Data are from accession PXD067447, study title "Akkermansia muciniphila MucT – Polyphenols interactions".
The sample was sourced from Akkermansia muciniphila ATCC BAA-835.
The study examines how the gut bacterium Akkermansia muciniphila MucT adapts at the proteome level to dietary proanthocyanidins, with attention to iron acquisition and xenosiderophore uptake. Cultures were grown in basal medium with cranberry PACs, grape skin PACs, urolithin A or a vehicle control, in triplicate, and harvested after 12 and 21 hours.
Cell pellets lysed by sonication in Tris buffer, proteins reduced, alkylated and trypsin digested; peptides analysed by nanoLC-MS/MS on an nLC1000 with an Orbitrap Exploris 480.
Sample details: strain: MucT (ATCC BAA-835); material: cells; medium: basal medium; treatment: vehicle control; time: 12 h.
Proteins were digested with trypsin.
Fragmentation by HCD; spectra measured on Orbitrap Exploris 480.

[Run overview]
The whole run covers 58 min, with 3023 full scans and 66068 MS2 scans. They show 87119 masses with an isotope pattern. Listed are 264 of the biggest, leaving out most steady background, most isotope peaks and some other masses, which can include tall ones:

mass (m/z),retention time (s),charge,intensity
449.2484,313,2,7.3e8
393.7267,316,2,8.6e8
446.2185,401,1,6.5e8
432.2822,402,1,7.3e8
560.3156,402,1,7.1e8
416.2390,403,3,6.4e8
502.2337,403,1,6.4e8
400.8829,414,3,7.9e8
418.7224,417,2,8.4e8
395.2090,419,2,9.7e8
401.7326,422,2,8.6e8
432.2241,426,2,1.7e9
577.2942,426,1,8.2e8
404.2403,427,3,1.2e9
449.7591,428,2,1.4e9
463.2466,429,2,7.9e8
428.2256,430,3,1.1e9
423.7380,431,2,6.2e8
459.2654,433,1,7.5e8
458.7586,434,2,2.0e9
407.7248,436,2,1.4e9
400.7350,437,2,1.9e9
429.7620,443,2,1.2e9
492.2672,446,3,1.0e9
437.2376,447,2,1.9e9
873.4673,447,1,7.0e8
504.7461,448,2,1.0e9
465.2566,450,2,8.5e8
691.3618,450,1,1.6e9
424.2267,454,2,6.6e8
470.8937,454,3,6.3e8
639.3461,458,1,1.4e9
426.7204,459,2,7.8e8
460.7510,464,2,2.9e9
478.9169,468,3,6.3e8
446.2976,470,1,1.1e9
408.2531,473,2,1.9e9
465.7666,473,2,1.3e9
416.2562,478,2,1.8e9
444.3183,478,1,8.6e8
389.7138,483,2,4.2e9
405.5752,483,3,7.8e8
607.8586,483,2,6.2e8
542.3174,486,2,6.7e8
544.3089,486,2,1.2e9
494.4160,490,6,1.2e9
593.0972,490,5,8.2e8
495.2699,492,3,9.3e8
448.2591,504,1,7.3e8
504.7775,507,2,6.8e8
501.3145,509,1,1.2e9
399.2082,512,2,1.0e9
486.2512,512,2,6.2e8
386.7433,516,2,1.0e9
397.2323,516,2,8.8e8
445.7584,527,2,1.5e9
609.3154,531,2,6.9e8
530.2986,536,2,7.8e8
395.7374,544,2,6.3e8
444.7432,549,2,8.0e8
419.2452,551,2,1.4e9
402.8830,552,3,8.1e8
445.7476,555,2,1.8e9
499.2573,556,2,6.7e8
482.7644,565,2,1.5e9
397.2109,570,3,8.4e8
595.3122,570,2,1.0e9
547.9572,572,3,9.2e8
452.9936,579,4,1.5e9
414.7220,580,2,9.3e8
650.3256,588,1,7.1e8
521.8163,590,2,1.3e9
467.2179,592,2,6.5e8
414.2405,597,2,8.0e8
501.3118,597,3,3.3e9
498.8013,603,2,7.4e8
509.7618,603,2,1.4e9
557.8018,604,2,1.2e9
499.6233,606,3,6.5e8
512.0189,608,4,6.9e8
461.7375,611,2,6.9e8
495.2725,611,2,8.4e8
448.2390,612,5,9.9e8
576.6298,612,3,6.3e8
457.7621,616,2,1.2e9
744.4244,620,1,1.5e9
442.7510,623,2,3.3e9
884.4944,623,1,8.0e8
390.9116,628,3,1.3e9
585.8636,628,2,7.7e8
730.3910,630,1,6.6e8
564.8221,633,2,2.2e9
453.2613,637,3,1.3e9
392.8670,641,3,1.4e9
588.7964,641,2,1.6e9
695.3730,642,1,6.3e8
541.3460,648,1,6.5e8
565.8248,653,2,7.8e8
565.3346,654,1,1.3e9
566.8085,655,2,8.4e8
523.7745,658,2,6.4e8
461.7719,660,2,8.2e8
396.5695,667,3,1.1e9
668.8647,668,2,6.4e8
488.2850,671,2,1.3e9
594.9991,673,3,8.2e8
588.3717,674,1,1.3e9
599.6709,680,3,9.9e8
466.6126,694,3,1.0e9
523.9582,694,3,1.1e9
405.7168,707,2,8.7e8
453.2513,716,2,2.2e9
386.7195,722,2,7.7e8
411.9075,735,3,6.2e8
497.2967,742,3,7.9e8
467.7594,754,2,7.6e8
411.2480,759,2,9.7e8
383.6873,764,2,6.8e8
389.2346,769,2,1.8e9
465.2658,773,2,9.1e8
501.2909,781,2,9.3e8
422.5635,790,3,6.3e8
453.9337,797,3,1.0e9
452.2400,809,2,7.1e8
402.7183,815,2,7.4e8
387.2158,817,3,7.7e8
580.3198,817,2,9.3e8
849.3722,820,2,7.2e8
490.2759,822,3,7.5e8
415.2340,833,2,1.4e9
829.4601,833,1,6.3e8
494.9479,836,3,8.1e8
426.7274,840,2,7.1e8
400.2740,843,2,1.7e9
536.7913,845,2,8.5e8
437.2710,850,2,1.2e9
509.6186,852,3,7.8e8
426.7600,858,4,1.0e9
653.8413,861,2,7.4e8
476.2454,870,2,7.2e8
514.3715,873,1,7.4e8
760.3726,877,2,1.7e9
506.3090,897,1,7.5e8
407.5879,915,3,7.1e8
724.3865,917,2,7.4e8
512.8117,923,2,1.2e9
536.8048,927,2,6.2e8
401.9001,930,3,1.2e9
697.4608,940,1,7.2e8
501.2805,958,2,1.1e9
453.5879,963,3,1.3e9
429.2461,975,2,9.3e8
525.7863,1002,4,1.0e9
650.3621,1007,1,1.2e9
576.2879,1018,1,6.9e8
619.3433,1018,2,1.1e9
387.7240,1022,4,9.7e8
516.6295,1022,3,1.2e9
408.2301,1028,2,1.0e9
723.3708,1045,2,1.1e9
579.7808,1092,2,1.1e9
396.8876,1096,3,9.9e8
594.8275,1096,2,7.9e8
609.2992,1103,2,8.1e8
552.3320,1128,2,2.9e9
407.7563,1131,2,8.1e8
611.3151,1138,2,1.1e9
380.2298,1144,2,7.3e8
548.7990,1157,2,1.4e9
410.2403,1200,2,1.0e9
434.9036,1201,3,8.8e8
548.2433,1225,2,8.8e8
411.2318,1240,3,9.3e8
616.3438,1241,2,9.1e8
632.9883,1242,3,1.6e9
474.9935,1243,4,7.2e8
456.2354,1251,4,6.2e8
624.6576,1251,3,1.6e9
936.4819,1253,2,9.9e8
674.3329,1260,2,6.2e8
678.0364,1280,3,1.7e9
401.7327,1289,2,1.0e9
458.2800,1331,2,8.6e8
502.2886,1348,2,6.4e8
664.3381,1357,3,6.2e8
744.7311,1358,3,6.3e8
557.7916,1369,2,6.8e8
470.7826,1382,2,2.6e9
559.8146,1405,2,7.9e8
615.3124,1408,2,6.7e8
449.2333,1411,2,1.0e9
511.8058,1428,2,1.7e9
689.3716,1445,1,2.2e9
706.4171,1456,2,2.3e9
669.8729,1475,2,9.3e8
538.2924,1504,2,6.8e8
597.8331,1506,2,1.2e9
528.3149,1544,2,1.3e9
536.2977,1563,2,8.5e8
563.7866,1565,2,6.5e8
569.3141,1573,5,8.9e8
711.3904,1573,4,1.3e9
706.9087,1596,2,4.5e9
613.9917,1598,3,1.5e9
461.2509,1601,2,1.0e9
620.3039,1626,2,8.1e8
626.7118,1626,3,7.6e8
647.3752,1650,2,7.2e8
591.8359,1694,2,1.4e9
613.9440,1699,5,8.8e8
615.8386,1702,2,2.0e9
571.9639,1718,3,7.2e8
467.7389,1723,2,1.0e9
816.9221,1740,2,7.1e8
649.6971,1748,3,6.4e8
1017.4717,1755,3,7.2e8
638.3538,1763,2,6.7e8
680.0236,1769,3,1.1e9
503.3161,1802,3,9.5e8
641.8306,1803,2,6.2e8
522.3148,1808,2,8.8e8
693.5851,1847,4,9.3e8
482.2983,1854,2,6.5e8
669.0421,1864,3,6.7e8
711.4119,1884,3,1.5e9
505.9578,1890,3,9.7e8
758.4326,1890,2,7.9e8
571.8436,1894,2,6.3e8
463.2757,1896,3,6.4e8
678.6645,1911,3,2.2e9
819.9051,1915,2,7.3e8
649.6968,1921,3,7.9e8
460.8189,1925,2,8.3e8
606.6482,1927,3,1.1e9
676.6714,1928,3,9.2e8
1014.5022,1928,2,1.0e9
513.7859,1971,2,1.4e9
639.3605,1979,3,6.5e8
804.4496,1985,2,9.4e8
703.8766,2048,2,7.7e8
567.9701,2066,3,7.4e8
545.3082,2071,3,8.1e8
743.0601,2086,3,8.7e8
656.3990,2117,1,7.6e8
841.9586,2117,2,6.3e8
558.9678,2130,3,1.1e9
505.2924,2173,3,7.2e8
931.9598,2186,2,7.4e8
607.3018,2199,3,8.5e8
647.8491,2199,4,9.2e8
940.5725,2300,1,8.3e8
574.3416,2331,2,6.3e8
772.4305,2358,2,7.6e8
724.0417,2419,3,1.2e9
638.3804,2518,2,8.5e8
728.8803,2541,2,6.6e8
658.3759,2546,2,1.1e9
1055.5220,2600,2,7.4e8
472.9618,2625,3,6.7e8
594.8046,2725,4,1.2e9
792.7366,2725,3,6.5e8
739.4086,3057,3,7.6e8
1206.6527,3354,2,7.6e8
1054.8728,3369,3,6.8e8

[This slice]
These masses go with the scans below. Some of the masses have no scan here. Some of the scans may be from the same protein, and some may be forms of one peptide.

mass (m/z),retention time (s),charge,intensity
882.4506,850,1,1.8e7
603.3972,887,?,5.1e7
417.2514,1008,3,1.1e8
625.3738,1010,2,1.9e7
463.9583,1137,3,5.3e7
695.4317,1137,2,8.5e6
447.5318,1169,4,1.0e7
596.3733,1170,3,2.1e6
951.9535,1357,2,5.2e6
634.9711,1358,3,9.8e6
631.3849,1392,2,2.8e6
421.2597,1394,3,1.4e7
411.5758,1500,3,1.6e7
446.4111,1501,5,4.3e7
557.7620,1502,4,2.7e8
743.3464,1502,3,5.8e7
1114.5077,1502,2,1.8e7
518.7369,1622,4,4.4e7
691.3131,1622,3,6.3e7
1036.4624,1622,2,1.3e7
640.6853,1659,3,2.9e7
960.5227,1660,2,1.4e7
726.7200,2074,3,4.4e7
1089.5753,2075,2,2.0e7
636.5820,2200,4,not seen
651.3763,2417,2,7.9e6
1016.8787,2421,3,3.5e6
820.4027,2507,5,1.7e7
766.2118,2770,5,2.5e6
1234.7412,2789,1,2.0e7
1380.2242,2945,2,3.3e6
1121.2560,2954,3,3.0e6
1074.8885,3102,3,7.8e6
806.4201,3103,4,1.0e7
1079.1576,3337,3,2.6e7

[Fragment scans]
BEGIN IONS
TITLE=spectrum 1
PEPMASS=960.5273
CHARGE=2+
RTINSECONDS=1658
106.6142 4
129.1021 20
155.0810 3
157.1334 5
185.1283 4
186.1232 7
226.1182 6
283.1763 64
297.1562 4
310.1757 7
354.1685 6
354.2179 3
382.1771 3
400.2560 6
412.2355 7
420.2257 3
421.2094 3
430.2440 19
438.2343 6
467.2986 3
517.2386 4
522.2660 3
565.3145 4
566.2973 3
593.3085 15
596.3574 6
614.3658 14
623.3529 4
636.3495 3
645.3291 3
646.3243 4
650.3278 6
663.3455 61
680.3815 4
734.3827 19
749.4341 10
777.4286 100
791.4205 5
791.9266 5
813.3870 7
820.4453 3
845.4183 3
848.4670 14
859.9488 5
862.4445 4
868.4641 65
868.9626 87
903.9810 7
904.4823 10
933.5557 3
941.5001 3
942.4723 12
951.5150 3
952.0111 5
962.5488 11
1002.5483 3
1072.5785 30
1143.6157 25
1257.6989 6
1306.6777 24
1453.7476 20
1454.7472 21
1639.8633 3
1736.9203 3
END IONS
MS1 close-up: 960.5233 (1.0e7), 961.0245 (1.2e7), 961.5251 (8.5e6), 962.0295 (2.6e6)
Rank 1: LAPGKFYALPQAPQQYK [99%]
Protein: Aspartate--tRNA(Asp/Asn) ligase (aspS, B2UKU7)
Peak annotations: 129.10: y1-H2O, 155.08: int PG, 157.13: a2, 185.13: b2, 186.12: int GK, 226.12: int PQ, 283.18: int PGK, 297.16: int PQA, 310.18: y2, 382.18: int FYA, 420.23: y3-H2O, 421.21: y3-NH3, 430.24: int PGKF, 438.23: y3, 467.30: b5, 517.24: int PQQY, 522.27: int PQAPQ, 566.30: y4, 593.31: int PGKFY, 596.36: b6-H2O, 614.37: b6, 645.33: y11-NH3++, 646.32: y5-NH3, 650.33: int PQAPQQ, 663.35: y5, 734.38: y6, 749.43: a7, 777.43: b7, 791.42: y13++, 791.93: y13++ isotope, 845.42: y7-NH3, 848.47: b8, 859.95: y15-NH3++, 862.44: y7, 868.46: y15++, 868.96: y15++ isotope, 903.98: y16++, 904.48: y16++ isotope, 942.47: y8-NH3, 951.52: precursor-H2O++, 952.01: precursor-NH3++, 1072.58: y9, 1143.62: y10, 1257.70: b12, 1306.68: y11, 1453.75: y12, 1454.75: y12 isotope

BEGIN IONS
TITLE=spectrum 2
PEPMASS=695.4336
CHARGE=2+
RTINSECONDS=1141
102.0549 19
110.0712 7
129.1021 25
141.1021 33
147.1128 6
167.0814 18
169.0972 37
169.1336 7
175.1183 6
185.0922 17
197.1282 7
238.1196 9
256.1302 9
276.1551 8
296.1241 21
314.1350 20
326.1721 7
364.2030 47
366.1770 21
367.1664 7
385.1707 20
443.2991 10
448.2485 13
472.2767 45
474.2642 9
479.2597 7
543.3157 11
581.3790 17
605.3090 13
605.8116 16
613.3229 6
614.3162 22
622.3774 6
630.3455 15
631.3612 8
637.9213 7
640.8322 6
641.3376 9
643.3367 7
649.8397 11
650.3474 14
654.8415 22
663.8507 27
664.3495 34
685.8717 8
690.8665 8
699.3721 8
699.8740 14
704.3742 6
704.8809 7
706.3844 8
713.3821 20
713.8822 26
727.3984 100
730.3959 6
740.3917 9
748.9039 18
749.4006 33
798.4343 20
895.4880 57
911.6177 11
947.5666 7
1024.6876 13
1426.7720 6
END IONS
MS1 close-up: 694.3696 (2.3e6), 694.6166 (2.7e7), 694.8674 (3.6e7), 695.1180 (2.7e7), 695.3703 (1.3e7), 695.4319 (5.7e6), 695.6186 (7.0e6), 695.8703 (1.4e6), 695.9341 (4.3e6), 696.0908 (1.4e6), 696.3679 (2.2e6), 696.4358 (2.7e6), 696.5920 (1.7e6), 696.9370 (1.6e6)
Rank 1: DIHIQVKLPAKK [90%]
Protein: Aspartate--tRNA(Asp/Asn) ligase (aspS, B2UKU7)
Peak annotations: 110.07: immonium H, 129.10: y1-H2O, 147.11: y1, 366.18: b3, 443.30: y4, 479.26: b4, 581.38: y10++, 622.38: b11++, 637.92: y11++, 706.38: b6, 911.62: y8, 947.57: b8, 1024.69: y9
Further peaks fit a co-eluting peptide: KAADEKAPVSETVVAPSEAPAPSAPVEK (4+), giving 276.16: y2, 472.28: y4, 543.32: y5, 630.35: y6, 643.34: b6, 727.40: y7, 798.43: y8, 895.49: y9

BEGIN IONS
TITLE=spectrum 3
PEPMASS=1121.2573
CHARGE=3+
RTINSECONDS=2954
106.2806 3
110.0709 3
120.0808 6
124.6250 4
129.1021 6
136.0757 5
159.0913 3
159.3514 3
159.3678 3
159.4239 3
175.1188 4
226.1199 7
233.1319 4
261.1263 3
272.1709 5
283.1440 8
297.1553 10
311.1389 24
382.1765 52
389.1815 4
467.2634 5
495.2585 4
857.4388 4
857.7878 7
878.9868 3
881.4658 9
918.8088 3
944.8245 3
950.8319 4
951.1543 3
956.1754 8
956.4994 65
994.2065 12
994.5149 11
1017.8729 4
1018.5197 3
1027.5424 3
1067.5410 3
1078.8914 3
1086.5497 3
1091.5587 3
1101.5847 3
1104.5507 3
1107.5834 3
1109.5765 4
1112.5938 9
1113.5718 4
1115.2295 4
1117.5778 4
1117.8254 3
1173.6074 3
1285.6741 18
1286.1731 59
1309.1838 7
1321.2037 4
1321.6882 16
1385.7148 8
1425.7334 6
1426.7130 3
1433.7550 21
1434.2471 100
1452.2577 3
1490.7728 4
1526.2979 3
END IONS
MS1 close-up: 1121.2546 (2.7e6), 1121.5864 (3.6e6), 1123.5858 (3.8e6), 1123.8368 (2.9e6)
Rank 1: FYALPQAPQQYKQ[Deamidated]LLMVAGMERYFQIAR [35%]; or FYALPQAPQQYKQLLMVAGMERYFQ[Deamidated]IAR [30%]; or FYALPQAPQQ[Deamidated]YKQLLMVAGMERYFQIAR [10%]; or other [25%]
Localization is not certain.
Protein: Aspartate--tRNA(Asp/Asn) ligase (aspS, B2UKU7), if the peptide is right
Peak annotations for the leading candidate: 120.08: immonium F, 136.08: immonium Y, 175.12: y1, 226.12: int PQ, 283.14: a2, 297.16: int PQA, 311.14: b2, 382.18: b3, 467.26: a4, 495.26: b4, 1017.87: y26+++, 1109.58: y18++, 1115.23: precursor-H2O+++, 1173.61: y19++, 1286.17: y21++, 1321.69: y22++, 1385.71: y23++, 1425.73: y24-NH3++, 1434.25: y24++, 1490.77: y25++, 1526.30: y26++

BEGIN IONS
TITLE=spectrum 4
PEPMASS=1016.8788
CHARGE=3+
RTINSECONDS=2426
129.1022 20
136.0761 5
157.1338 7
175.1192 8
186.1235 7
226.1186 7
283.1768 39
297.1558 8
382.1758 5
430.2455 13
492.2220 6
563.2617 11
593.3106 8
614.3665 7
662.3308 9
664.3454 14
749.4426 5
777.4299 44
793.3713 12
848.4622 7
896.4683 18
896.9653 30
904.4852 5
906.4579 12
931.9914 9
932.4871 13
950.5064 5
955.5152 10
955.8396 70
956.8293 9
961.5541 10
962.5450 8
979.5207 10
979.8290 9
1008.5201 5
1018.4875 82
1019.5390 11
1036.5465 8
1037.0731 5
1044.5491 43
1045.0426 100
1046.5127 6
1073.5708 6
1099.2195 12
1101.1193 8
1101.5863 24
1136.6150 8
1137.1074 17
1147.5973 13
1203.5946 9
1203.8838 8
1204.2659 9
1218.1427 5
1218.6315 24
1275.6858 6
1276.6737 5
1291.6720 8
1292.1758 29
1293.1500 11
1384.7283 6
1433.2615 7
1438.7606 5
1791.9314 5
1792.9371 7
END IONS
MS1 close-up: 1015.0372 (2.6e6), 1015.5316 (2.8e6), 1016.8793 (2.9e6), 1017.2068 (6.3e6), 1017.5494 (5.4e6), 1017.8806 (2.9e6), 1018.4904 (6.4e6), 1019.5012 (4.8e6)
Against scan 1, the neutral mass is about 1128.57 Da heavier. Recurring here: scan 1's b6, b7 and b8. Moved by the same mass: that scan's y2 to 1438.76 (y12 here), y5 to 1791.93 (y15 here).
Rank 1: LAPGKFYALPQAPQQYKQLLMVAGMER [99%]
Protein: Aspartate--tRNA(Asp/Asn) ligase (aspS, B2UKU7)
Peak annotations: 136.08: immonium Y, 157.13: a2, 175.12: y1, 226.12: int APG, 283.18: int PGK, 297.16: int PQA, 382.18: int FYA, 430.25: int PGKF, 492.22: y4, 563.26: y5, 593.31: int PGKFY, 614.37: b6, 662.33: y6, 664.35: int PGKFYA, 777.43: b7, 793.37: y7, 848.46: b8, 896.47: y15++, 896.97: y15++ isotope, 906.46: y8, 931.99: y16++, 932.49: y16++ isotope, 961.55: b9, 1019.54: y9, 1044.55: y18++, 1045.04: y18++ isotope, 1136.62: y20++, 1137.11: y20++ isotope, 1147.60: y10, 1218.14: y21++, 1275.69: y11, 1291.67: y22++, 1438.76: y12, 1791.93: y15, 1792.94: y15 isotope

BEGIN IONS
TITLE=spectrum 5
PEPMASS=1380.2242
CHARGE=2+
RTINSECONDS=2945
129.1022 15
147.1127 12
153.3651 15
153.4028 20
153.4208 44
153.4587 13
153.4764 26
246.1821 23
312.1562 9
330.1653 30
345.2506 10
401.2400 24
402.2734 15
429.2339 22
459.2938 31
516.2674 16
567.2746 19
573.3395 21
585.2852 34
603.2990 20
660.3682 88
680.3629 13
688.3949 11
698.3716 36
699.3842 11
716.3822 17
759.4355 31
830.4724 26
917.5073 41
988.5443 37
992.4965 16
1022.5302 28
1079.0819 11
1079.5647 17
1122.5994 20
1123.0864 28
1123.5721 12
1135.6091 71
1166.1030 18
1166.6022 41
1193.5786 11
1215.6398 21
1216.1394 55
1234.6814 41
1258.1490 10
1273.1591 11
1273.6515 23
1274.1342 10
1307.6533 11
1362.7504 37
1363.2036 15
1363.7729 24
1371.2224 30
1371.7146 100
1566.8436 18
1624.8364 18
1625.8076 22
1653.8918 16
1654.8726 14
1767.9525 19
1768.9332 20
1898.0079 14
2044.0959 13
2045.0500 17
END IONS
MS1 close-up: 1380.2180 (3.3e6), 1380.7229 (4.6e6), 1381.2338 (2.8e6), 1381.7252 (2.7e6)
Rank 1: LTDVSSIFENSGFKVFASAVSNGGVVK [99%]
Protein: Aspartate--tRNA(Asp/Asn) ligase (aspS, B2UKU7)
Peak annotations: 129.10: y1-H2O, 147.11: y1, 246.18: y2, 312.16: b3-H2O, 330.17: b3, 345.25: y3, 401.24: a4, 402.27: y4, 429.23: b4, 459.29: y5, 516.27: b5, 573.34: y6, 585.29: b6-H2O, 603.30: b6, 660.37: y7, 698.37: b7-H2O, 716.38: b7, 759.44: y8, 830.47: y9, 917.51: y10, 988.54: y11, 992.50: b9, 1022.53: y20++, 1079.08: y21++, 1122.60: y22++, 1135.61: y12, 1166.10: y23++, 1166.60: y23++ isotope, 1193.58: b11, 1215.64: y24++, 1216.14: y24++ isotope, 1234.68: y13, 1273.16: y25++, 1273.65: y25++ isotope, 1371.22: precursor-H2O++, 1371.71: precursor-NH3++, 1566.84: y16, 1624.84: b15, 1653.89: y17, 1767.95: y18

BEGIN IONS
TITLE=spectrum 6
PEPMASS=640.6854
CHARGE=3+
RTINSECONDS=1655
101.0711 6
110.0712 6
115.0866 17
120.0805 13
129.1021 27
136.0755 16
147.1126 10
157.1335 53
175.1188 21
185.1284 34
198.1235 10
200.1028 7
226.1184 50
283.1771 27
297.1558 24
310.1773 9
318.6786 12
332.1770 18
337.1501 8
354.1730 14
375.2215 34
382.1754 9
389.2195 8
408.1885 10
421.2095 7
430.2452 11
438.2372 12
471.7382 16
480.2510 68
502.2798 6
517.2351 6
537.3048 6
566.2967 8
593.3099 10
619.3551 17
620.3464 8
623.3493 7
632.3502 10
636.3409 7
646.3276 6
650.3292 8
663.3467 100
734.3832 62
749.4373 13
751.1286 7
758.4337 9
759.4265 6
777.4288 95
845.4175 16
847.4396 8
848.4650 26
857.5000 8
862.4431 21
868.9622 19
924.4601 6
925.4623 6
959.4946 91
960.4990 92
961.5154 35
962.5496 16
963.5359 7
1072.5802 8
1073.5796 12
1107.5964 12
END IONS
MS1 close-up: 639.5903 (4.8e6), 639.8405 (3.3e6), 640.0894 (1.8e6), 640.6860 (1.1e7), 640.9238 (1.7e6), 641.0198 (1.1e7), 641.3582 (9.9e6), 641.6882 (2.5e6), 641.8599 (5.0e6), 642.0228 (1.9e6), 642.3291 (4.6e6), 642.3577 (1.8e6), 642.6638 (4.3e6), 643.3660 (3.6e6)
The same neutral mass as scan 1, at another charge and at about the same time. Shared peaks include that scan's b8, y2, y3, y4, y5, y6, y7 and y9.
Rank 1: LAPGKFYALPQAPQQYK [99%]
Protein: Aspartate--tRNA(Asp/Asn) ligase (aspS, B2UKU7)
Peak annotations: 101.07: immonium Q, 120.08: immonium F, 129.10: y1-H2O, 136.08: immonium Y, 147.11: y1, 157.13: a2, 185.13: b2, 198.12: int PQ-CO, 200.10: int QA, 226.12: int PQ, 283.18: int PGK, 297.16: int PQA, 310.18: y2, 332.18: y5++, 382.18: int FYA, 389.22: b7++, 421.21: y3-NH3, 430.25: int PGKF, 438.24: y3, 471.74: y8-NH3++, 480.25: y8++, 566.30: y4, 593.31: int PGKFY, 620.35: b12-H2O++, 650.33: int PQAPQQ, 663.35: y5, 734.38: y6, 749.44: a7, 759.43: b7-H2O, 777.43: b7, 845.42: y7-NH3, 848.47: b8, 862.44: y7, 959.49: y8, 960.50: y8 isotope, 1072.58: y9

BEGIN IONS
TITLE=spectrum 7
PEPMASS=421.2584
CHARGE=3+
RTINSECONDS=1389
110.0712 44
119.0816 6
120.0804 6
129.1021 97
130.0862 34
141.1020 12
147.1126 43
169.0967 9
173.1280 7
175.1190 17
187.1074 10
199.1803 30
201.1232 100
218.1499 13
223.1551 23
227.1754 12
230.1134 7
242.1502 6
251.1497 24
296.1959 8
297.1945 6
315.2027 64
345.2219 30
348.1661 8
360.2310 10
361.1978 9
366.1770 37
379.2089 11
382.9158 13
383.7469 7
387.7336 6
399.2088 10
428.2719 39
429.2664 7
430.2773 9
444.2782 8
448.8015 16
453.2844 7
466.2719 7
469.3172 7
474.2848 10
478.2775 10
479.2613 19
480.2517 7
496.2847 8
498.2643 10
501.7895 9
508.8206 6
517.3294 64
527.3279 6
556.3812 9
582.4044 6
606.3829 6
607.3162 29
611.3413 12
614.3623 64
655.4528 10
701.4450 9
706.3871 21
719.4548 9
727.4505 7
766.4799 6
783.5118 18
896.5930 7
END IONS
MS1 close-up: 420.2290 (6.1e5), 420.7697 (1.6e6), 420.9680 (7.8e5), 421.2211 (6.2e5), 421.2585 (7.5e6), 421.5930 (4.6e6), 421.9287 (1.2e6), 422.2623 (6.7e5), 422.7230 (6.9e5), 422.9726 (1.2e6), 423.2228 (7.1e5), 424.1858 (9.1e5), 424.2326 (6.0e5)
Relative to scan 2, the neutral mass is about 128.10 Da lighter. Shared peaks include that scan's b3, b4, b6 and y1. Moved by the same mass, divided by the ion's charge: that scan's y4 to 315.20 (y3 here), y8 to 783.51 (y7 here), y9 to 896.59 (y8 here), y10++ to 517.33 (y9++ here).
Rank 1: DIHIQVKLPAK [99%]
Protein: Aspartate--tRNA(Asp/Asn) ligase (aspS, B2UKU7)
Peak annotations: 110.07: immonium H, 129.10: y1-H2O, 130.09: y1-NH3, 141.10: int PA-CO, 147.11: y1, 169.10: int PA, 201.12: a2, 218.15: y2, 223.16: int IH-CO, 242.15: int IQ, 251.15: int IH, 297.19: y3-H2O, 315.20: y3, 345.22: y9+++, 348.17: b3-H2O, 366.18: b3, 379.21: int HIQ, 382.92: y10+++, 383.75: y7-NH3++, 448.80: y8++, 474.28: b8++, 478.28: int HIQV, 479.26: b4, 508.82: y9-NH3++, 517.33: y9++, 556.38: y5, 607.32: b5, 655.45: y6, 706.39: b6, 766.48: y7-NH3, 783.51: y7, 896.59: y8

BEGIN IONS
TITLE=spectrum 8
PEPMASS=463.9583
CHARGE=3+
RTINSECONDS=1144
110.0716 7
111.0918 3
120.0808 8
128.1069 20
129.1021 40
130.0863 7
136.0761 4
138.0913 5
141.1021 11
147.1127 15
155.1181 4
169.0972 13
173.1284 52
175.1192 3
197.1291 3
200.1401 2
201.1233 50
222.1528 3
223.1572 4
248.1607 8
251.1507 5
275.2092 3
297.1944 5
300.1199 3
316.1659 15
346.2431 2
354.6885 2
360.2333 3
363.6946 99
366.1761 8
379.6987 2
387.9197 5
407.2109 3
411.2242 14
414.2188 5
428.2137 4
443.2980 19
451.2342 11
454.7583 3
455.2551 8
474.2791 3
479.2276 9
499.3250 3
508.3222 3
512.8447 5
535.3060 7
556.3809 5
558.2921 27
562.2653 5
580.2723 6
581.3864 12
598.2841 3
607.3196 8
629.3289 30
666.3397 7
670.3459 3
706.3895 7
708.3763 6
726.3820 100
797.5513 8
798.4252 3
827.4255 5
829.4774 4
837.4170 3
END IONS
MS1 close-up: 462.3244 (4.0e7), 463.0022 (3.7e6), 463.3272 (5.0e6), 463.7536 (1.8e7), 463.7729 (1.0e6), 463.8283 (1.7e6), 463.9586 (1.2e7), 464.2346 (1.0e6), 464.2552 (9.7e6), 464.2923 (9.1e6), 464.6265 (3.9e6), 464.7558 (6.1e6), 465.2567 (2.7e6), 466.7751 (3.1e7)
The same neutral mass as scan 2, at another charge and at about the same time. Recurring here: that scan's b3, b6, y1 and y4.
Rank 1: DIHIQVKLPAKK [99%]
Protein: Aspartate--tRNA(Asp/Asn) ligase (aspS, B2UKU7)
Peak annotations: 110.07: immonium H, 129.10: y1-H2O, 130.09: y1-NH3, 147.11: y1, 201.12: a2, 222.15: y4++, 275.21: y2, 297.19: int PAK, 346.24: y3, 366.18: b3, 387.92: y10+++, 443.30: y4, 474.28: b8++, 512.84: y9++, 556.38: y5, 607.32: b5, 706.39: b6
Further peaks fit a co-eluting peptide: VTPAFYTK (2+), giving 248.16: y2, 411.22: y3, 558.29: y4, 629.33: y5, 726.38: y6, 827.43: y7

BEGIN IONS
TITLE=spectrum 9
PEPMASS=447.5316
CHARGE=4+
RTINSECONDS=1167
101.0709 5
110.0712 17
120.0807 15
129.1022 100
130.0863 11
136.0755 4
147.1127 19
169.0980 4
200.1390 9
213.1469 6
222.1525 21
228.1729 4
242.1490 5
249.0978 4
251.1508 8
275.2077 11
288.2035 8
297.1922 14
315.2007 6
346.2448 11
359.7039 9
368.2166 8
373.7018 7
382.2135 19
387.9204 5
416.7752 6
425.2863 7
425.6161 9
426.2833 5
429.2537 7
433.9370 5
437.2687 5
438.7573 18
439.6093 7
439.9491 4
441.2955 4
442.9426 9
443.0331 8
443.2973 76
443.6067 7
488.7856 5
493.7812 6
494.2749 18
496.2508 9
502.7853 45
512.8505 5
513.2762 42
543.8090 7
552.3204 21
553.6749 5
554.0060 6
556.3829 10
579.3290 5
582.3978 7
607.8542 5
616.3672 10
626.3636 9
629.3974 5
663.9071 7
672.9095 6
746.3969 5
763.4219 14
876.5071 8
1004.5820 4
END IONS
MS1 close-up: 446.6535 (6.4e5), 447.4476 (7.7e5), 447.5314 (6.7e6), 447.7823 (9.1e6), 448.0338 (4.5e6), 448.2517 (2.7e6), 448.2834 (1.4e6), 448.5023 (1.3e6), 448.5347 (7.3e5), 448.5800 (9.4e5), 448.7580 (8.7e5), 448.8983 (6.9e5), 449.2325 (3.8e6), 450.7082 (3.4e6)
Relative to scan 8, this peptide measures about 397.24 Da heavier. Shared peaks include scan 8's y1, y2, y3, y4, y4++, y5, y9++ and y10+++. Shifted by that mass, divided by the ion's charge: scan 8's b3 to 763.42 (b6 here), b8++ to 672.91 (b11++ here).
Rank 1: QLRDIHIQVKLPAKK [99%]
Protein: Aspartate--tRNA(Asp/Asn) ligase (aspS, B2UKU7)
Peak annotations: 101.07: a1, 110.07: immonium H, 129.10: y1-H2O, 130.09: y1-NH3, 147.11: y1, 169.10: int PA, 200.14: int AK, 222.15: y4++, 228.17: int VK, 242.15: b2, 251.15: int IH, 275.21: y2, 297.19: int PAK, 346.24: y3, 373.70: b6-NH3++, 382.21: b6++, 387.92: y10+++, 425.29: y4-H2O, 425.62: y11+++, 438.76: b7++, 443.03: precursor-H2O++++, 443.30: y4, 493.78: b8-H2O++, 494.27: b8-NH3++, 496.25: b4-NH3, 502.79: b8++, 512.85: y9++, 513.28: b4, 543.81: b9-NH3++, 552.32: b9++, 556.38: y5, 607.85: b10-NH3++, 616.37: b10++, 626.36: b5, 663.91: b11-H2O++, 672.91: b11++, 746.40: b6-NH3, 763.42: b6, 876.51: b7

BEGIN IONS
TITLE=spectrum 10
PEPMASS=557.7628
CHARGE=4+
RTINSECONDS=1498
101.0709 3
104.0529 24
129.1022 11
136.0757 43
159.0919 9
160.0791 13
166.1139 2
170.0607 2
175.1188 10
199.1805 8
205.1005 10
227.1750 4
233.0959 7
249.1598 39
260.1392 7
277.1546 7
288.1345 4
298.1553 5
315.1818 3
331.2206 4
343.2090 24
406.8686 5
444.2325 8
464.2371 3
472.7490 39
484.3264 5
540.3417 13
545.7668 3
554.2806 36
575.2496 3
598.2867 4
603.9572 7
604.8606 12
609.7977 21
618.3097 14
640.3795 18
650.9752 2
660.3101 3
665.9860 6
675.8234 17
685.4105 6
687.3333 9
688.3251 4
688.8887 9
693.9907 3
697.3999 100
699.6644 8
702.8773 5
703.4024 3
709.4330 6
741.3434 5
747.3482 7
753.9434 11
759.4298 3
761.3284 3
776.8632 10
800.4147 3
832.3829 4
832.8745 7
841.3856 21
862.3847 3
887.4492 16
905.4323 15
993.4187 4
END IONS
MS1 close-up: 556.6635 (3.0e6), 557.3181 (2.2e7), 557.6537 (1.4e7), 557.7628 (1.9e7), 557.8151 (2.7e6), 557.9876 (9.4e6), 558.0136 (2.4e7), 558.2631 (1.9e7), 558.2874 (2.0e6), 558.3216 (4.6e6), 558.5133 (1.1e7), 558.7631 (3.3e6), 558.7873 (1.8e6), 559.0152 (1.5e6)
Rank 1: MTWKEAMDQYGSDKPERR [99%]
Protein: Aspartate--tRNA(Asp/Asn) ligase (aspS, B2UKU7)
Peak annotations: 101.07: immonium Q, 104.05: immonium M, 136.08: immonium Y, 159.09: immonium W, 166.11: y2++, 175.12: y1, 205.10: a2, 233.10: b2, 260.14: int TW-CO, 288.13: int TW, 315.18: int WK, 331.22: y2, 343.21: y5++, 464.24: y8-NH3++, 472.75: y8++, 545.77: y9-NH3++, 554.28: y9++, 603.96: y15+++, 609.80: y10-NH3++, 618.31: y10++, 665.99: y16+++, 675.82: y11++, 685.41: y5, 699.66: y17+++, 741.34: y12++, 747.35: b6, 776.86: y13++, 832.38: y14-H2O++, 832.87: y14-NH3++, 841.39: y14++, 905.43: y15++, 993.42: b8

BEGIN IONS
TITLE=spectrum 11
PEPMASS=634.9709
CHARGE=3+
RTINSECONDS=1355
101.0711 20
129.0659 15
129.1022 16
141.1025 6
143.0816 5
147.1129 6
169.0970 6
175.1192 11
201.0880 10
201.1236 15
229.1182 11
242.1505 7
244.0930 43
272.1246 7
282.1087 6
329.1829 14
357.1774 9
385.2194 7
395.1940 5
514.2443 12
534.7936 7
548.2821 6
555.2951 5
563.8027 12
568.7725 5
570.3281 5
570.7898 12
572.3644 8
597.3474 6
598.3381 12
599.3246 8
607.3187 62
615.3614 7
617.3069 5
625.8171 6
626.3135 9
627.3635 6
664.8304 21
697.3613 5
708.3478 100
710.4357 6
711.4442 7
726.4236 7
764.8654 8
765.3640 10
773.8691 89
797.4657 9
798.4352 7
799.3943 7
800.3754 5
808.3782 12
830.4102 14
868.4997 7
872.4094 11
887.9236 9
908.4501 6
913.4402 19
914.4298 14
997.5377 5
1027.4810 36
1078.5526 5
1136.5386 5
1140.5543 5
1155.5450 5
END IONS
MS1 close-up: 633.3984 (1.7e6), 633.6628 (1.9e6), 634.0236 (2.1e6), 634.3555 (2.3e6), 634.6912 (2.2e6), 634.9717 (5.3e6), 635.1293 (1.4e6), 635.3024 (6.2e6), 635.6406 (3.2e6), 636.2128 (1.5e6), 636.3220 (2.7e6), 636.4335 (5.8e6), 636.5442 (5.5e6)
Rank 1: GADLMSDSPAAAEDRQLR [99%]
Protein: Aspartate--tRNA(Asp/Asn) ligase (aspS, B2UKU7)
Peak annotations: 101.07: a2, 129.07: b2, 141.10: int PA-CO, 143.08: int AA, 169.10: int PA, 175.12: y1, 201.09: int AE, 201.12: int DL-CO, 229.12: int DL, 242.15: int QL, 244.09: b3, 272.12: int AAE, 329.18: a4, 357.18: b4, 563.80: y10++, 572.36: y4, 607.32: y11++, 664.83: y12++, 708.35: y13++, 764.87: y14-H2O++, 765.36: y14-H2O++ isotope, 773.87: y14++, 830.41: y15++, 887.92: y16++, 914.43: y17-H2O++

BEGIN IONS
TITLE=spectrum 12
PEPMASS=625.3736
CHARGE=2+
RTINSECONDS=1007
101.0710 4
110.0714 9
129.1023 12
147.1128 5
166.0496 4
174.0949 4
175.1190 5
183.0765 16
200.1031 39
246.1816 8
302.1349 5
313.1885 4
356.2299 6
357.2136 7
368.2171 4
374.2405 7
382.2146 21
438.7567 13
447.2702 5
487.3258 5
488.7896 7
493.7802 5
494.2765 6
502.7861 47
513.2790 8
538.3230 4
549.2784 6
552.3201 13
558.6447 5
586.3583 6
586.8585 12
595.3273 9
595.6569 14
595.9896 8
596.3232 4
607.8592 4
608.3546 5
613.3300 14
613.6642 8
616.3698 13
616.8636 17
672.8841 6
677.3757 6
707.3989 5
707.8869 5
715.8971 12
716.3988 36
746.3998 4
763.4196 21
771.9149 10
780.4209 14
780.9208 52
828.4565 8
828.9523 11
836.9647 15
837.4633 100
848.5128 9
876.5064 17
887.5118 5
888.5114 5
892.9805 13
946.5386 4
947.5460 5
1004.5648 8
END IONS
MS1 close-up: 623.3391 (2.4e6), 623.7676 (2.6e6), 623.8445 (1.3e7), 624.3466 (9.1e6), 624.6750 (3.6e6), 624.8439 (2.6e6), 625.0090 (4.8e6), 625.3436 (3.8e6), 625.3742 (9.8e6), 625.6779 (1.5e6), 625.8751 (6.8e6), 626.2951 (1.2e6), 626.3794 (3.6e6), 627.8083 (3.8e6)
Relative to scan 9, this peptide measures about 537.36 Da lighter. The peaks in common include scan 9's b4, b6, b6++, b7, b7++, b8++, b9++ and y1.
Rank 1: QLRDIHIQVK [99%]
Protein: Aspartate--tRNA(Asp/Asn) ligase (aspS, B2UKU7)
Peak annotations: 101.07: a1, 110.07: immonium H, 129.10: y1-H2O, 147.11: y1, 246.18: y2, 356.23: y3-H2O, 357.21: y3-NH3, 374.24: y3, 382.21: b6++, 438.76: b7++, 487.33: y4, 493.78: b8-H2O++, 494.28: b8-NH3++, 502.79: b8++, 513.28: b4, 552.32: b9++, 608.35: b5-H2O, 616.37: precursor-H2O++, 616.86: precursor-NH3++, 746.40: b6-NH3, 763.42: b6, 848.51: a7, 876.51: b7, 1004.56: b8

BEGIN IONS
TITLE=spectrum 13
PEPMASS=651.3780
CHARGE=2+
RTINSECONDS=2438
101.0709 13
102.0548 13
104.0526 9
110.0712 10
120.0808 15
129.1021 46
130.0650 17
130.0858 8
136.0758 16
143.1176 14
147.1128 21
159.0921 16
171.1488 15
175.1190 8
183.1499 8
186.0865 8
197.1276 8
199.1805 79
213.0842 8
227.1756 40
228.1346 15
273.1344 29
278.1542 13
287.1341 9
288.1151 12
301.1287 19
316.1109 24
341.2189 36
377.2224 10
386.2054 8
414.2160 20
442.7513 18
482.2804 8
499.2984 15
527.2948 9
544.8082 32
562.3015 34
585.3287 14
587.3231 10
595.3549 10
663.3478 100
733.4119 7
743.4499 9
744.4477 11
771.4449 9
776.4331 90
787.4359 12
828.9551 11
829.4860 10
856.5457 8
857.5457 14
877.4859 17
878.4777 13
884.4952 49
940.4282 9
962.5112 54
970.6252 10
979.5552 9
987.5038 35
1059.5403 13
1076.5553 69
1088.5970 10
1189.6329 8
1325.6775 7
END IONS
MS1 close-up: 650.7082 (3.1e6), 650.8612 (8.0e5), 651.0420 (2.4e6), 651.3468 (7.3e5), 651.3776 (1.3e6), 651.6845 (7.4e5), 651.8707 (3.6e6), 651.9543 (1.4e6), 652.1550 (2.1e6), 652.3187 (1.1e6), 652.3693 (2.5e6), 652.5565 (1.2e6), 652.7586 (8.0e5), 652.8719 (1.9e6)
Rank 1: not identified

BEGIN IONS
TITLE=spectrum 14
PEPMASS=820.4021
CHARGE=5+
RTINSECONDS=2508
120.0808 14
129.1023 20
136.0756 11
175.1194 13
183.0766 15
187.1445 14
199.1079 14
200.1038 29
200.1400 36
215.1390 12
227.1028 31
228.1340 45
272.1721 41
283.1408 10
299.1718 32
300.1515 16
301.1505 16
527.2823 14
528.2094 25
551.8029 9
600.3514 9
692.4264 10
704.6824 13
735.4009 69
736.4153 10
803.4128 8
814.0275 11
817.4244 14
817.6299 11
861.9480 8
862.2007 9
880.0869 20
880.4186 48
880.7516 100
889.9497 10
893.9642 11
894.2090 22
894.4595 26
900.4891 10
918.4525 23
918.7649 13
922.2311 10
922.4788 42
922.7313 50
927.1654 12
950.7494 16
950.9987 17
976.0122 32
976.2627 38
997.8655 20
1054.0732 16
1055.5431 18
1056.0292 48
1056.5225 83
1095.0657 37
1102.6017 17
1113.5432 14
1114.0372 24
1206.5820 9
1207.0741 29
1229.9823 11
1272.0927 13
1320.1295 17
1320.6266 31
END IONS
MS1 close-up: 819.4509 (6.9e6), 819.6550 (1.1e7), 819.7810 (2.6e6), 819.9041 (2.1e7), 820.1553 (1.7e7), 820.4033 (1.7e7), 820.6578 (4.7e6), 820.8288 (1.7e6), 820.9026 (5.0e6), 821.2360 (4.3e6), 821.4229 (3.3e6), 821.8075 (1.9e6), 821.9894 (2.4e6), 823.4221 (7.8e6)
Rank 1: none found

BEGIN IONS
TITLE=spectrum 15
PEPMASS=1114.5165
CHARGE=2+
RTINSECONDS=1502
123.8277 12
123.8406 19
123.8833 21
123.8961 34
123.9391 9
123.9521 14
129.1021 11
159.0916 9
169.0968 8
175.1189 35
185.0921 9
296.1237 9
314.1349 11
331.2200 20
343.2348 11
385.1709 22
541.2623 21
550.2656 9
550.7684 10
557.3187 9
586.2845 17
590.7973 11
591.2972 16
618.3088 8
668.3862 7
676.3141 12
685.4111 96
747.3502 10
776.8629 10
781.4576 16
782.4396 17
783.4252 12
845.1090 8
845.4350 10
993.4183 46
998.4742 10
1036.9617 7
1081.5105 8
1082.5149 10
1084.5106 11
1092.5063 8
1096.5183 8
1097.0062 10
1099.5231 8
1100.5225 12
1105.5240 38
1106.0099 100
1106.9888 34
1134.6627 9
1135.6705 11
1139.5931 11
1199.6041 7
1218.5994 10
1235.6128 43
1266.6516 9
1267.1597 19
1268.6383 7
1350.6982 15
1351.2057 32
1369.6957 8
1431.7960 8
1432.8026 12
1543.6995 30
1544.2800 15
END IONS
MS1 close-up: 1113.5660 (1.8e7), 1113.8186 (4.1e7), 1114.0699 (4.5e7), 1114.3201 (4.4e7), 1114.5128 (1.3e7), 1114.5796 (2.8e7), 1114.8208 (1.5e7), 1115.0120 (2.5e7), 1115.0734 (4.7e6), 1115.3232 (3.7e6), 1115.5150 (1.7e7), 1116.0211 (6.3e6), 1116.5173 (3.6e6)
Same neutral mass as scan 10, at another charge and at about the same time. The peaks in common include that scan's b6, b8, y1, y2, y5, y10++ and y13++.
Rank 1: MTWKEAMDQYGSDKPERR [90%]
Protein: Aspartate--tRNA(Asp/Asn) ligase (aspS, B2UKU7)
Peak annotations: 159.09: immonium W, 175.12: y1, 331.22: y2, 557.32: y4, 618.31: y10++, 668.39: y5-NH3, 676.31: b5, 685.41: y5, 747.35: b6, 776.86: y13++, 993.42: b8, 998.47: y16++, 1106.01: precursor-NH3++, 1235.61: y10

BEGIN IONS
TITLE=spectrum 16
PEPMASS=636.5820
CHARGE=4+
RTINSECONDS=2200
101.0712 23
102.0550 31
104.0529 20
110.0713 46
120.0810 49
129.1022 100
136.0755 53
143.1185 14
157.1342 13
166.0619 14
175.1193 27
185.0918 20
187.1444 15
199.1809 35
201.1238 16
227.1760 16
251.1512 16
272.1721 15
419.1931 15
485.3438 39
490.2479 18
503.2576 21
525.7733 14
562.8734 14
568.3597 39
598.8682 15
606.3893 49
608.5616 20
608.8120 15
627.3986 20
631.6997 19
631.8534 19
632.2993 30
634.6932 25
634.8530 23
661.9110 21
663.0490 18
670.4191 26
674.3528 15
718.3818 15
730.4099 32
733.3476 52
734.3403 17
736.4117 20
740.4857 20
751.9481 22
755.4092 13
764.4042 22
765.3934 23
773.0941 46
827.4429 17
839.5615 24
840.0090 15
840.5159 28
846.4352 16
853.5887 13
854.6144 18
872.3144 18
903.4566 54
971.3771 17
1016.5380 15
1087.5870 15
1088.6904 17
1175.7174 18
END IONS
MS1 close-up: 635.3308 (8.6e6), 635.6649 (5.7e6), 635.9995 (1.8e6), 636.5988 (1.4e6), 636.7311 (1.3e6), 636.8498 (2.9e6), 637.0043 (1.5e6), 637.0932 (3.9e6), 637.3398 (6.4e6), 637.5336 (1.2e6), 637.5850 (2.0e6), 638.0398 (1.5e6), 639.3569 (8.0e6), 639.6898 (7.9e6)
Rank 1: IHERDLQSAMFKALGITEEQAR [99%]
Protein: Aspartate--tRNA(Asp/Asn) ligase (aspS, B2UKU7)
Peak annotations: 101.07: immonium Q, 102.06: immonium E, 104.05: immonium M, 110.07: immonium H, 120.08: immonium F, 175.12: y1, 251.15: b2, 490.25: b8++, 503.26: y4, 525.77: b9++, 632.30: y5, 733.35: y6, 736.41: a6, 764.40: b6, 846.44: y7, 903.46: y8, 1016.54: y9, 1087.59: y10

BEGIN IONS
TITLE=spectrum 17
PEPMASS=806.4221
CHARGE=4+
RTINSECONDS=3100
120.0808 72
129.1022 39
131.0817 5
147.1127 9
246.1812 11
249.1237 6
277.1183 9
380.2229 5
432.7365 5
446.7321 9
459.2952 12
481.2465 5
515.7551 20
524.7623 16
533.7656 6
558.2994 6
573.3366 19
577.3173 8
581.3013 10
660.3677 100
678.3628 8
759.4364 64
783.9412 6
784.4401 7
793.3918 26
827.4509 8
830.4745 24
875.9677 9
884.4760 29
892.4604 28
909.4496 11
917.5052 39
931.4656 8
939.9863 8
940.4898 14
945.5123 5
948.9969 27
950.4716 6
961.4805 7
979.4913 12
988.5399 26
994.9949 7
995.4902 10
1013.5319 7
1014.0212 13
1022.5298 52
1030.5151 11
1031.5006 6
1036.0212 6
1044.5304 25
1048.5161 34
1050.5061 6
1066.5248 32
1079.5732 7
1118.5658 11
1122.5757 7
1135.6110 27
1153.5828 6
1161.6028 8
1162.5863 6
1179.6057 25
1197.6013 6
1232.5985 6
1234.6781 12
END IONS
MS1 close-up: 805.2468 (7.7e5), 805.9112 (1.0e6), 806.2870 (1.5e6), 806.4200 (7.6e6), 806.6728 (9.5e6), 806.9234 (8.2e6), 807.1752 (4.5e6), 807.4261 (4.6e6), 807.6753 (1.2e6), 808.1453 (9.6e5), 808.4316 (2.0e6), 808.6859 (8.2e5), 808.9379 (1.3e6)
Against scan 5, the neutral mass is about 463.23 Da heavier. Recurring here: that scan's y7, y8, y9, y10, y11, y12, y13 and y20++. Shifted by that mass: that scan's b3 to 793.39 (b7 here), b4 to 892.46 (b8 here), b5 to 979.49 (b9 here), b6 to 1066.52 (b10 here), b7 to 1179.61 (b11 here).
Rank 1: FGMKLTDVSSIFENSGFKVFASAVSNGGVVK [99%]
Protein: Aspartate--tRNA(Asp/Asn) ligase (aspS, B2UKU7)
Peak annotations: 120.08: immonium F, 129.10: y1-H2O, 147.11: y1, 246.18: y2, 249.12: int FE-CO, 277.12: int FE, 380.22: y8++, 446.73: b8++, 459.30: y5, 481.25: b9-H2O++, 524.76: b10-H2O++, 533.77: b10++, 573.34: y6, 577.32: b5, 581.30: b11-H2O++, 660.37: y7, 678.36: b6, 759.44: y8, 783.94: y16++, 784.44: y16++ isotope, 793.39: b7, 827.45: y17++, 830.47: y9, 875.97: y18-NH3++, 884.48: y18++, 892.46: b8, 917.51: y10, 939.99: y19-H2O++, 940.49: y19-NH3++, 949.00: y19++, 961.48: b9-H2O, 979.49: b9, 988.54: y11, 994.99: b18++, 995.49: b18++ isotope, 1013.53: y20-H2O++, 1014.02: y20-NH3++, 1022.53: y20++, 1036.02: b19-NH3++, 1044.53: b19++, 1048.52: b10-H2O, 1066.52: b10, 1135.61: y12, 1153.58: b21++, 1161.60: b11-H2O, 1162.59: b11-NH3, 1179.61: b11, 1234.68: y13

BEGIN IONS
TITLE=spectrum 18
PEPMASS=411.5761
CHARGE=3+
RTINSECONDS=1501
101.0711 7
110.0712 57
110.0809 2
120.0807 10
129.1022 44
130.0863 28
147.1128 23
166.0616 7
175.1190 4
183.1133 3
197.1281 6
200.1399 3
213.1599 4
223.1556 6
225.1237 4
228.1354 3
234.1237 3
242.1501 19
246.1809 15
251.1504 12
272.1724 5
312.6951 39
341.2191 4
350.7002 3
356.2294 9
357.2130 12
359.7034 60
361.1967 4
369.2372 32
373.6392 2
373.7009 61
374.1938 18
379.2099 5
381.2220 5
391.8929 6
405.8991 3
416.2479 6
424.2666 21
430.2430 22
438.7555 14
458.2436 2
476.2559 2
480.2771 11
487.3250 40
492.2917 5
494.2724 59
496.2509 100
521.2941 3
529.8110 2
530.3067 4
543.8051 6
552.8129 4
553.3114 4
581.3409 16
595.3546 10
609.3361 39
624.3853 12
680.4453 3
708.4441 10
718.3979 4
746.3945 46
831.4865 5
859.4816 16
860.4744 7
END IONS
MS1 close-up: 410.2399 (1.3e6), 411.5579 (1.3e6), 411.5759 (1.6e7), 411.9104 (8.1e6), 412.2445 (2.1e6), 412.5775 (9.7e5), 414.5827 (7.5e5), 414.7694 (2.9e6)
Against scan 12, the neutral mass is about 17.03 Da lighter. The peaks in common include scan 12's y1, y2 and y4. Moved by the same mass, divided by the ion's charge: scan 12's b4 to 496.25, b6 to 746.39, b6++ to 373.70, b7 to 859.48, b7++ to 430.24.
Rank 1: [Gln->pyro-Glu]-QLRDIHIQVK [99%]
Protein: Aspartate--tRNA(Asp/Asn) ligase (aspS, B2UKU7)
Peak annotations: 101.07: immonium Q, 110.07: immonium H, 129.10: y1-H2O, 130.09: y1-NH3, 147.11: y1, 197.13: a2, 200.14: int QV-CO, 223.16: int IH-CO, 225.12: b2, 228.14: int QV, 242.15: int IQ, 246.18: y2, 251.15: int IH, 312.70: y5++, 341.22: int IQV, 356.23: y3-H2O, 357.21: y3-NH3, 369.24: y6++, 373.70: b6++, 379.21: int HIQ, 381.22: b3, 405.90: precursor-NH3+++, 430.24: b7++, 487.33: y4, 492.29: int IHIQ, 494.27: b8++, 496.25: b4, 543.81: b9++, 581.34: a5, 609.34: b5, 624.39: y5, 718.40: a6, 746.39: b6, 831.49: a7, 859.48: b7

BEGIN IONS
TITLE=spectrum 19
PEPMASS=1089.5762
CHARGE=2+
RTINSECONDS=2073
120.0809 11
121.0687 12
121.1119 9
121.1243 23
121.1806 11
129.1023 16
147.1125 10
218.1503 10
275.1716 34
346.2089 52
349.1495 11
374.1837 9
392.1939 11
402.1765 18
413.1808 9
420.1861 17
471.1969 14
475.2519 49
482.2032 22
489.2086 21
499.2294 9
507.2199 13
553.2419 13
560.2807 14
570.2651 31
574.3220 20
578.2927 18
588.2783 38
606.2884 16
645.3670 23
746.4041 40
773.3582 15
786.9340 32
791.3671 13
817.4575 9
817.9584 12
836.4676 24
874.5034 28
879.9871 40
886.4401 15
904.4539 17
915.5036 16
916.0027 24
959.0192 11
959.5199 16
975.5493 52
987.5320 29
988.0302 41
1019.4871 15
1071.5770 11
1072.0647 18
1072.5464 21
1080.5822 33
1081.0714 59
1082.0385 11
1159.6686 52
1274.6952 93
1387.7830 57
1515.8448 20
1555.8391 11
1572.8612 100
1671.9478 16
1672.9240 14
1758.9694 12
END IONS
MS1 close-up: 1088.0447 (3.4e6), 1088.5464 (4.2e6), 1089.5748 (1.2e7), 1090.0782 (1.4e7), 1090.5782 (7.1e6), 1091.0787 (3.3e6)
Rank 1: GFGSASVGQIDALTKTAVEAGAK [99%]
Protein: Aspartate--tRNA(Asp/Asn) ligase (aspS, B2UKU7)
Peak annotations: 120.08: immonium F, 129.10: y1-H2O, 147.11: y1, 218.15: y2, 275.17: y3, 346.21: y4, 349.15: b4, 392.19: a5, 402.18: b5-H2O, 420.19: b5, 475.25: y5, 489.21: b6-H2O, 507.22: b6, 574.32: y6, 578.29: a7, 588.28: b7-H2O, 606.29: b7, 746.40: y8, 773.36: b9-H2O, 786.93: y16++, 791.37: b9, 836.47: y17++, 874.50: y9, 879.99: y18++, 886.44: b10-H2O, 904.45: b10, 915.50: y19++, 916.00: y19++ isotope, 959.02: y20++, 959.52: y20++ isotope, 975.55: y10, 987.53: y21++, 988.03: y21++ isotope, 1019.49: b11, 1081.07: precursor-NH3++, 1159.67: y12, 1274.70: y13, 1387.78: y14, 1515.84: y15, 1555.84: y16-NH3, 1572.86: y16, 1758.97: y18

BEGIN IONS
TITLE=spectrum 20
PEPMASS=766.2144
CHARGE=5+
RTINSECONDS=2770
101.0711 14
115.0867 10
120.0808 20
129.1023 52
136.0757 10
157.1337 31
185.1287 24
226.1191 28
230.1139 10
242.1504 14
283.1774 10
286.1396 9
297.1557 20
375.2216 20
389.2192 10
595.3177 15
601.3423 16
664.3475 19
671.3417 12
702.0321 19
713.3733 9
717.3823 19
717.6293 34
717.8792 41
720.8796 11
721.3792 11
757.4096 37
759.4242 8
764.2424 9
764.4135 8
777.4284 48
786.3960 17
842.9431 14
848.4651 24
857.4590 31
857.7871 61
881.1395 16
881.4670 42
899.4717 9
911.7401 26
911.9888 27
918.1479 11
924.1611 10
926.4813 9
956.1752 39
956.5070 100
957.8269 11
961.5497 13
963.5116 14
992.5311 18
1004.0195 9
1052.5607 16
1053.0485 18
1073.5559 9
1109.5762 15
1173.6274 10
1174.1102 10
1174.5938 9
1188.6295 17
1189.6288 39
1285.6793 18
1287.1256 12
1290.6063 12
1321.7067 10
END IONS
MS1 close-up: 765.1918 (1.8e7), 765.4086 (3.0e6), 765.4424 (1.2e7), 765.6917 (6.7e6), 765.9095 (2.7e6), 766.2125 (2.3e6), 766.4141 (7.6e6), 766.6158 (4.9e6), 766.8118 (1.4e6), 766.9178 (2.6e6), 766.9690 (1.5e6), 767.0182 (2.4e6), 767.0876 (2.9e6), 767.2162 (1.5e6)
Against scan 4, this peptide measures about 778.42 Da heavier. Shared peaks include that scan's b7, b8 and b9. Moved by the same mass, divided by the ion's charge: scan 4's y15++ to 1285.68 (y21++ here).
Rank 1: LAPGKFYALPQAPQQYKQLLMVAGMERYFQIAR [90%]
Protein: Aspartate--tRNA(Asp/Asn) ligase (aspS, B2UKU7)
Peak annotations: 101.07: immonium Q, 120.08: immonium F, 136.08: immonium Y, 157.13: a2, 185.13: b2, 226.12: int APG, 283.18: int PGK, 297.16: int PQA, 389.22: b7++, 664.35: int PGKFYA, 671.34: y11++, 720.88: y12++, 721.38: y12++ isotope, 759.42: b7-H2O, 777.43: b7, 786.40: y13++, 842.94: y14++, 848.47: b8, 857.46: y21+++, 857.79: y21+++ isotope, 881.14: y22+++, 881.47: y22+++ isotope, 899.47: y15++, 956.18: y24+++, 956.51: y24+++ isotope, 961.55: b9, 963.51: y16++, 1285.68: y21++

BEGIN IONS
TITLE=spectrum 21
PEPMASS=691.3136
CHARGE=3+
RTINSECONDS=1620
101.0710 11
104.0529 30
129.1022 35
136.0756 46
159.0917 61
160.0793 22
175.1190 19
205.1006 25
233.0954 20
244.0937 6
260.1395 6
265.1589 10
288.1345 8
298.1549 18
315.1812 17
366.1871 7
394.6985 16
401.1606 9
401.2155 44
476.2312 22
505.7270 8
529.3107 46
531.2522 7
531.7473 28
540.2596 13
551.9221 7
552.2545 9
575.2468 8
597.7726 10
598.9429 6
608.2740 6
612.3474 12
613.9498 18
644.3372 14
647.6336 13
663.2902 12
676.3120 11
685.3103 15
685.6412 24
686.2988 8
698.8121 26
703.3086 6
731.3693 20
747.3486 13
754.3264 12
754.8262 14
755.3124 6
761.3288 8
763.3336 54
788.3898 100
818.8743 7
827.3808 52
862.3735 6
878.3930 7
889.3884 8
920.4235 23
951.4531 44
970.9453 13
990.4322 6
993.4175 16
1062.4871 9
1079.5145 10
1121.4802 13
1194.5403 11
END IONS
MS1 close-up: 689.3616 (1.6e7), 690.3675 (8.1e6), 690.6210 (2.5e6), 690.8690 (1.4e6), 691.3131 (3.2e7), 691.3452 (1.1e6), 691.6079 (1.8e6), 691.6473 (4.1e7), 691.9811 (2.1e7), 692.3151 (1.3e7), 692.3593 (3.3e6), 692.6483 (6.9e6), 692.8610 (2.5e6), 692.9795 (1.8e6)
Compared with scan 15, this peptide measures about 156.10 Da lighter. The peaks in common include scan 15's b5, b6, b8 and y1. Moved by the same mass, divided by the ion's charge: that scan's y4 to 401.22 (y3 here), y5 to 529.31 (y4 here), y10 to 1079.51 (y9 here), y10++ to 540.26 (y9++ here), y13++ to 698.81 (y12++ here).
Rank 1: MTWKEAMDQYGSDKPER [99%]
Protein: Aspartate--tRNA(Asp/Asn) ligase (aspS, B2UKU7)
Peak annotations: 101.07: immonium Q, 104.05: immonium M, 136.08: immonium Y, 159.09: immonium W, 175.12: y1, 205.10: a2, 233.10: b2, 244.09: int DQ, 260.14: int TW-CO, 265.16: y4++, 288.13: int TW, 315.18: int WK, 366.19: y6++, 394.70: y7++, 401.16: b3-H2O, 401.22: y3, 476.23: y8++, 529.31: y4, 531.25: y9-H2O++, 531.75: y9-NH3++, 540.26: y9++, 551.92: y14+++, 552.25: y14+++ isotope, 597.77: y10++, 613.95: y15+++, 644.34: y5, 647.63: y16+++, 663.29: y11++, 676.31: b5, 685.31: precursor-H2O+++, 685.64: precursor-NH3+++, 698.81: y12++, 731.37: y6, 747.35: b6, 754.33: y13-H2O++, 754.83: y13-NH3++, 763.33: y13++, 788.39: y7, 818.87: y14-NH3++, 827.38: y14++, 878.39: b7, 920.42: y15++, 951.45: y8, 970.95: y16++, 993.42: b8, 1062.49: y9-NH3, 1079.51: y9, 1121.48: b9, 1194.54: y10

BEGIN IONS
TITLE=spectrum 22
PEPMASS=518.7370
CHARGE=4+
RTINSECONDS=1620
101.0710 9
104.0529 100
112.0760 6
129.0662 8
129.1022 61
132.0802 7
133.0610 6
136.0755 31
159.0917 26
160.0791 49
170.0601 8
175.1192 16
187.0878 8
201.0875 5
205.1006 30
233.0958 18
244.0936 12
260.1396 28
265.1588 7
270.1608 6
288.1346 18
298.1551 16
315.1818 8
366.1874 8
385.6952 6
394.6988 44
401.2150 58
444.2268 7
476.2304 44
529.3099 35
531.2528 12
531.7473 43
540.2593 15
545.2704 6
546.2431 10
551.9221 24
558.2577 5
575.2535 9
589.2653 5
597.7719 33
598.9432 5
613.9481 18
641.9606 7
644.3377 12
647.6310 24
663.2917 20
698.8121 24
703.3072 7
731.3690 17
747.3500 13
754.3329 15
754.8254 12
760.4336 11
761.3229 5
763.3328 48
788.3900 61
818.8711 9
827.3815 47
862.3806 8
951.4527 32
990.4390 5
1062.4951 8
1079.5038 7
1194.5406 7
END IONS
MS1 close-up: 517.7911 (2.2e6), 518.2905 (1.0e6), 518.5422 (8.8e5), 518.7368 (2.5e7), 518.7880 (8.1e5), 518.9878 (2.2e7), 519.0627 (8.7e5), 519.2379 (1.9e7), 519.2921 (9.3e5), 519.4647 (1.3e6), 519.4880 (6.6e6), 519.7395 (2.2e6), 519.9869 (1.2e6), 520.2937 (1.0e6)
Same neutral mass as scan 21, at another charge and at about the same time. Shared peaks include that scan's y10++, y11++, y12++, y13++, y14++, y14+++, y15+++ and y16+++.
Rank 1: MTWKEAMDQYGSDKPER [99%]
Protein: Aspartate--tRNA(Asp/Asn) ligase (aspS, B2UKU7)
Peak annotations: 101.07: immonium Q, 104.05: immonium M, 136.08: immonium Y, 159.09: immonium W, 175.12: y1, 201.09: int EA, 205.10: a2, 233.10: b2, 244.09: int DQ, 260.14: int TW-CO, 265.16: y4++, 288.13: int TW, 315.18: int WK, 366.19: y6++, 385.70: y7-H2O++, 394.70: y7++, 401.22: y3, 444.23: int WKE, 476.23: y8++, 529.31: y4, 531.25: y9-H2O++, 531.75: y9-NH3++, 540.26: y9++, 545.27: int TWKE, 551.92: y14+++, 589.27: y10-NH3++, 597.77: y10++, 613.95: y15+++, 644.34: y5, 647.63: y16+++, 663.29: y11++, 698.81: y12++, 731.37: y6, 747.35: b6, 754.33: y13-H2O++, 754.83: y13-NH3++, 763.33: y13++, 788.39: y7, 818.87: y14-NH3++, 827.38: y14++, 951.45: y8, 1062.50: y9-NH3, 1079.50: y9, 1194.54: y10

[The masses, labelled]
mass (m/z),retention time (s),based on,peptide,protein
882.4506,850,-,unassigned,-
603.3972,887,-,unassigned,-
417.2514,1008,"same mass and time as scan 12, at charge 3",QLRDIHIQVK,aspS
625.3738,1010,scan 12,QLRDIHIQVK,aspS
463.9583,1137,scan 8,DIHIQVKLPAKK,aspS
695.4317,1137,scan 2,DIHIQVKLPAKK,aspS
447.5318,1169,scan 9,QLRDIHIQVKLPAKK,aspS
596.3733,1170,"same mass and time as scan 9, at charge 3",QLRDIHIQVKLPAKK,aspS
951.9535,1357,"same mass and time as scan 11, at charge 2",GADLMSDSPAAAEDRQLR,aspS
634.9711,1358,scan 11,GADLMSDSPAAAEDRQLR,aspS
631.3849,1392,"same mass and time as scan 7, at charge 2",DIHIQVKLPAK,aspS
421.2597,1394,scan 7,DIHIQVKLPAK,aspS
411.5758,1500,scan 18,[Gln->pyro-Glu]-QLRDIHIQVK,aspS
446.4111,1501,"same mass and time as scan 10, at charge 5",MTWKEAMDQYGSDKPERR,aspS
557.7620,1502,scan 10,MTWKEAMDQYGSDKPERR,aspS
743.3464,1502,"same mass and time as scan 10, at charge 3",MTWKEAMDQYGSDKPERR,aspS
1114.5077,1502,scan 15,MTWKEAMDQYGSDKPERR,aspS
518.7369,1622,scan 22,MTWKEAMDQYGSDKPER,aspS
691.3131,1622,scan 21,MTWKEAMDQYGSDKPER,aspS
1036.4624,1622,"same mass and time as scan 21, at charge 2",MTWKEAMDQYGSDKPER,aspS
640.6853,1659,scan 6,LAPGKFYALPQAPQQYK,aspS
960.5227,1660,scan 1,LAPGKFYALPQAPQQYK,aspS
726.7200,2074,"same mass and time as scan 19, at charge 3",GFGSASVGQIDALTKTAVEAGAK,aspS
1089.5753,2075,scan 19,GFGSASVGQIDALTKTAVEAGAK,aspS
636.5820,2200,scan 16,IHERDLQSAMFKALGITEEQAR,aspS
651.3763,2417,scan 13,unassigned,-
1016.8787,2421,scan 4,LAPGKFYALPQAPQQYKQLLMVAGMER,aspS
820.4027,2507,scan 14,unassigned,-
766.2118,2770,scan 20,LAPGKFYALPQAPQQYKQLLMVAGMERYFQIAR,aspS
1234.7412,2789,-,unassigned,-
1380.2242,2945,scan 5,LTDVSSIFENSGFKVFASAVSNGGVVK,aspS
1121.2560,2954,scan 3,FYALPQAPQQYKQ[Deamidated]LLMVAGMERYFQIAR (only a guess),"aspS, if the peptide is right"
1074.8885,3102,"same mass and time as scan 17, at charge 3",FGMKLTDVSSIFENSGFKVFASAVSNGGVVK,aspS
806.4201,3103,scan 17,FGMKLTDVSSIFENSGFKVFASAVSNGGVVK,aspS
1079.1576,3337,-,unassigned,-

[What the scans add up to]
- Scans 1, 2, 4, 5, 6, 7, 8, 9, 10, 11, 12, 15, 16, 17, 18, 19, 20, 21 and 22: 14 peptides of Aspartate--tRNA(Asp/Asn) ligase (aspS, B2UKU7). These scans cover residues 191-223, 280-328, 334-356, 498-519 and 568-597 of its 597 residues. Scan 3 may belong here too.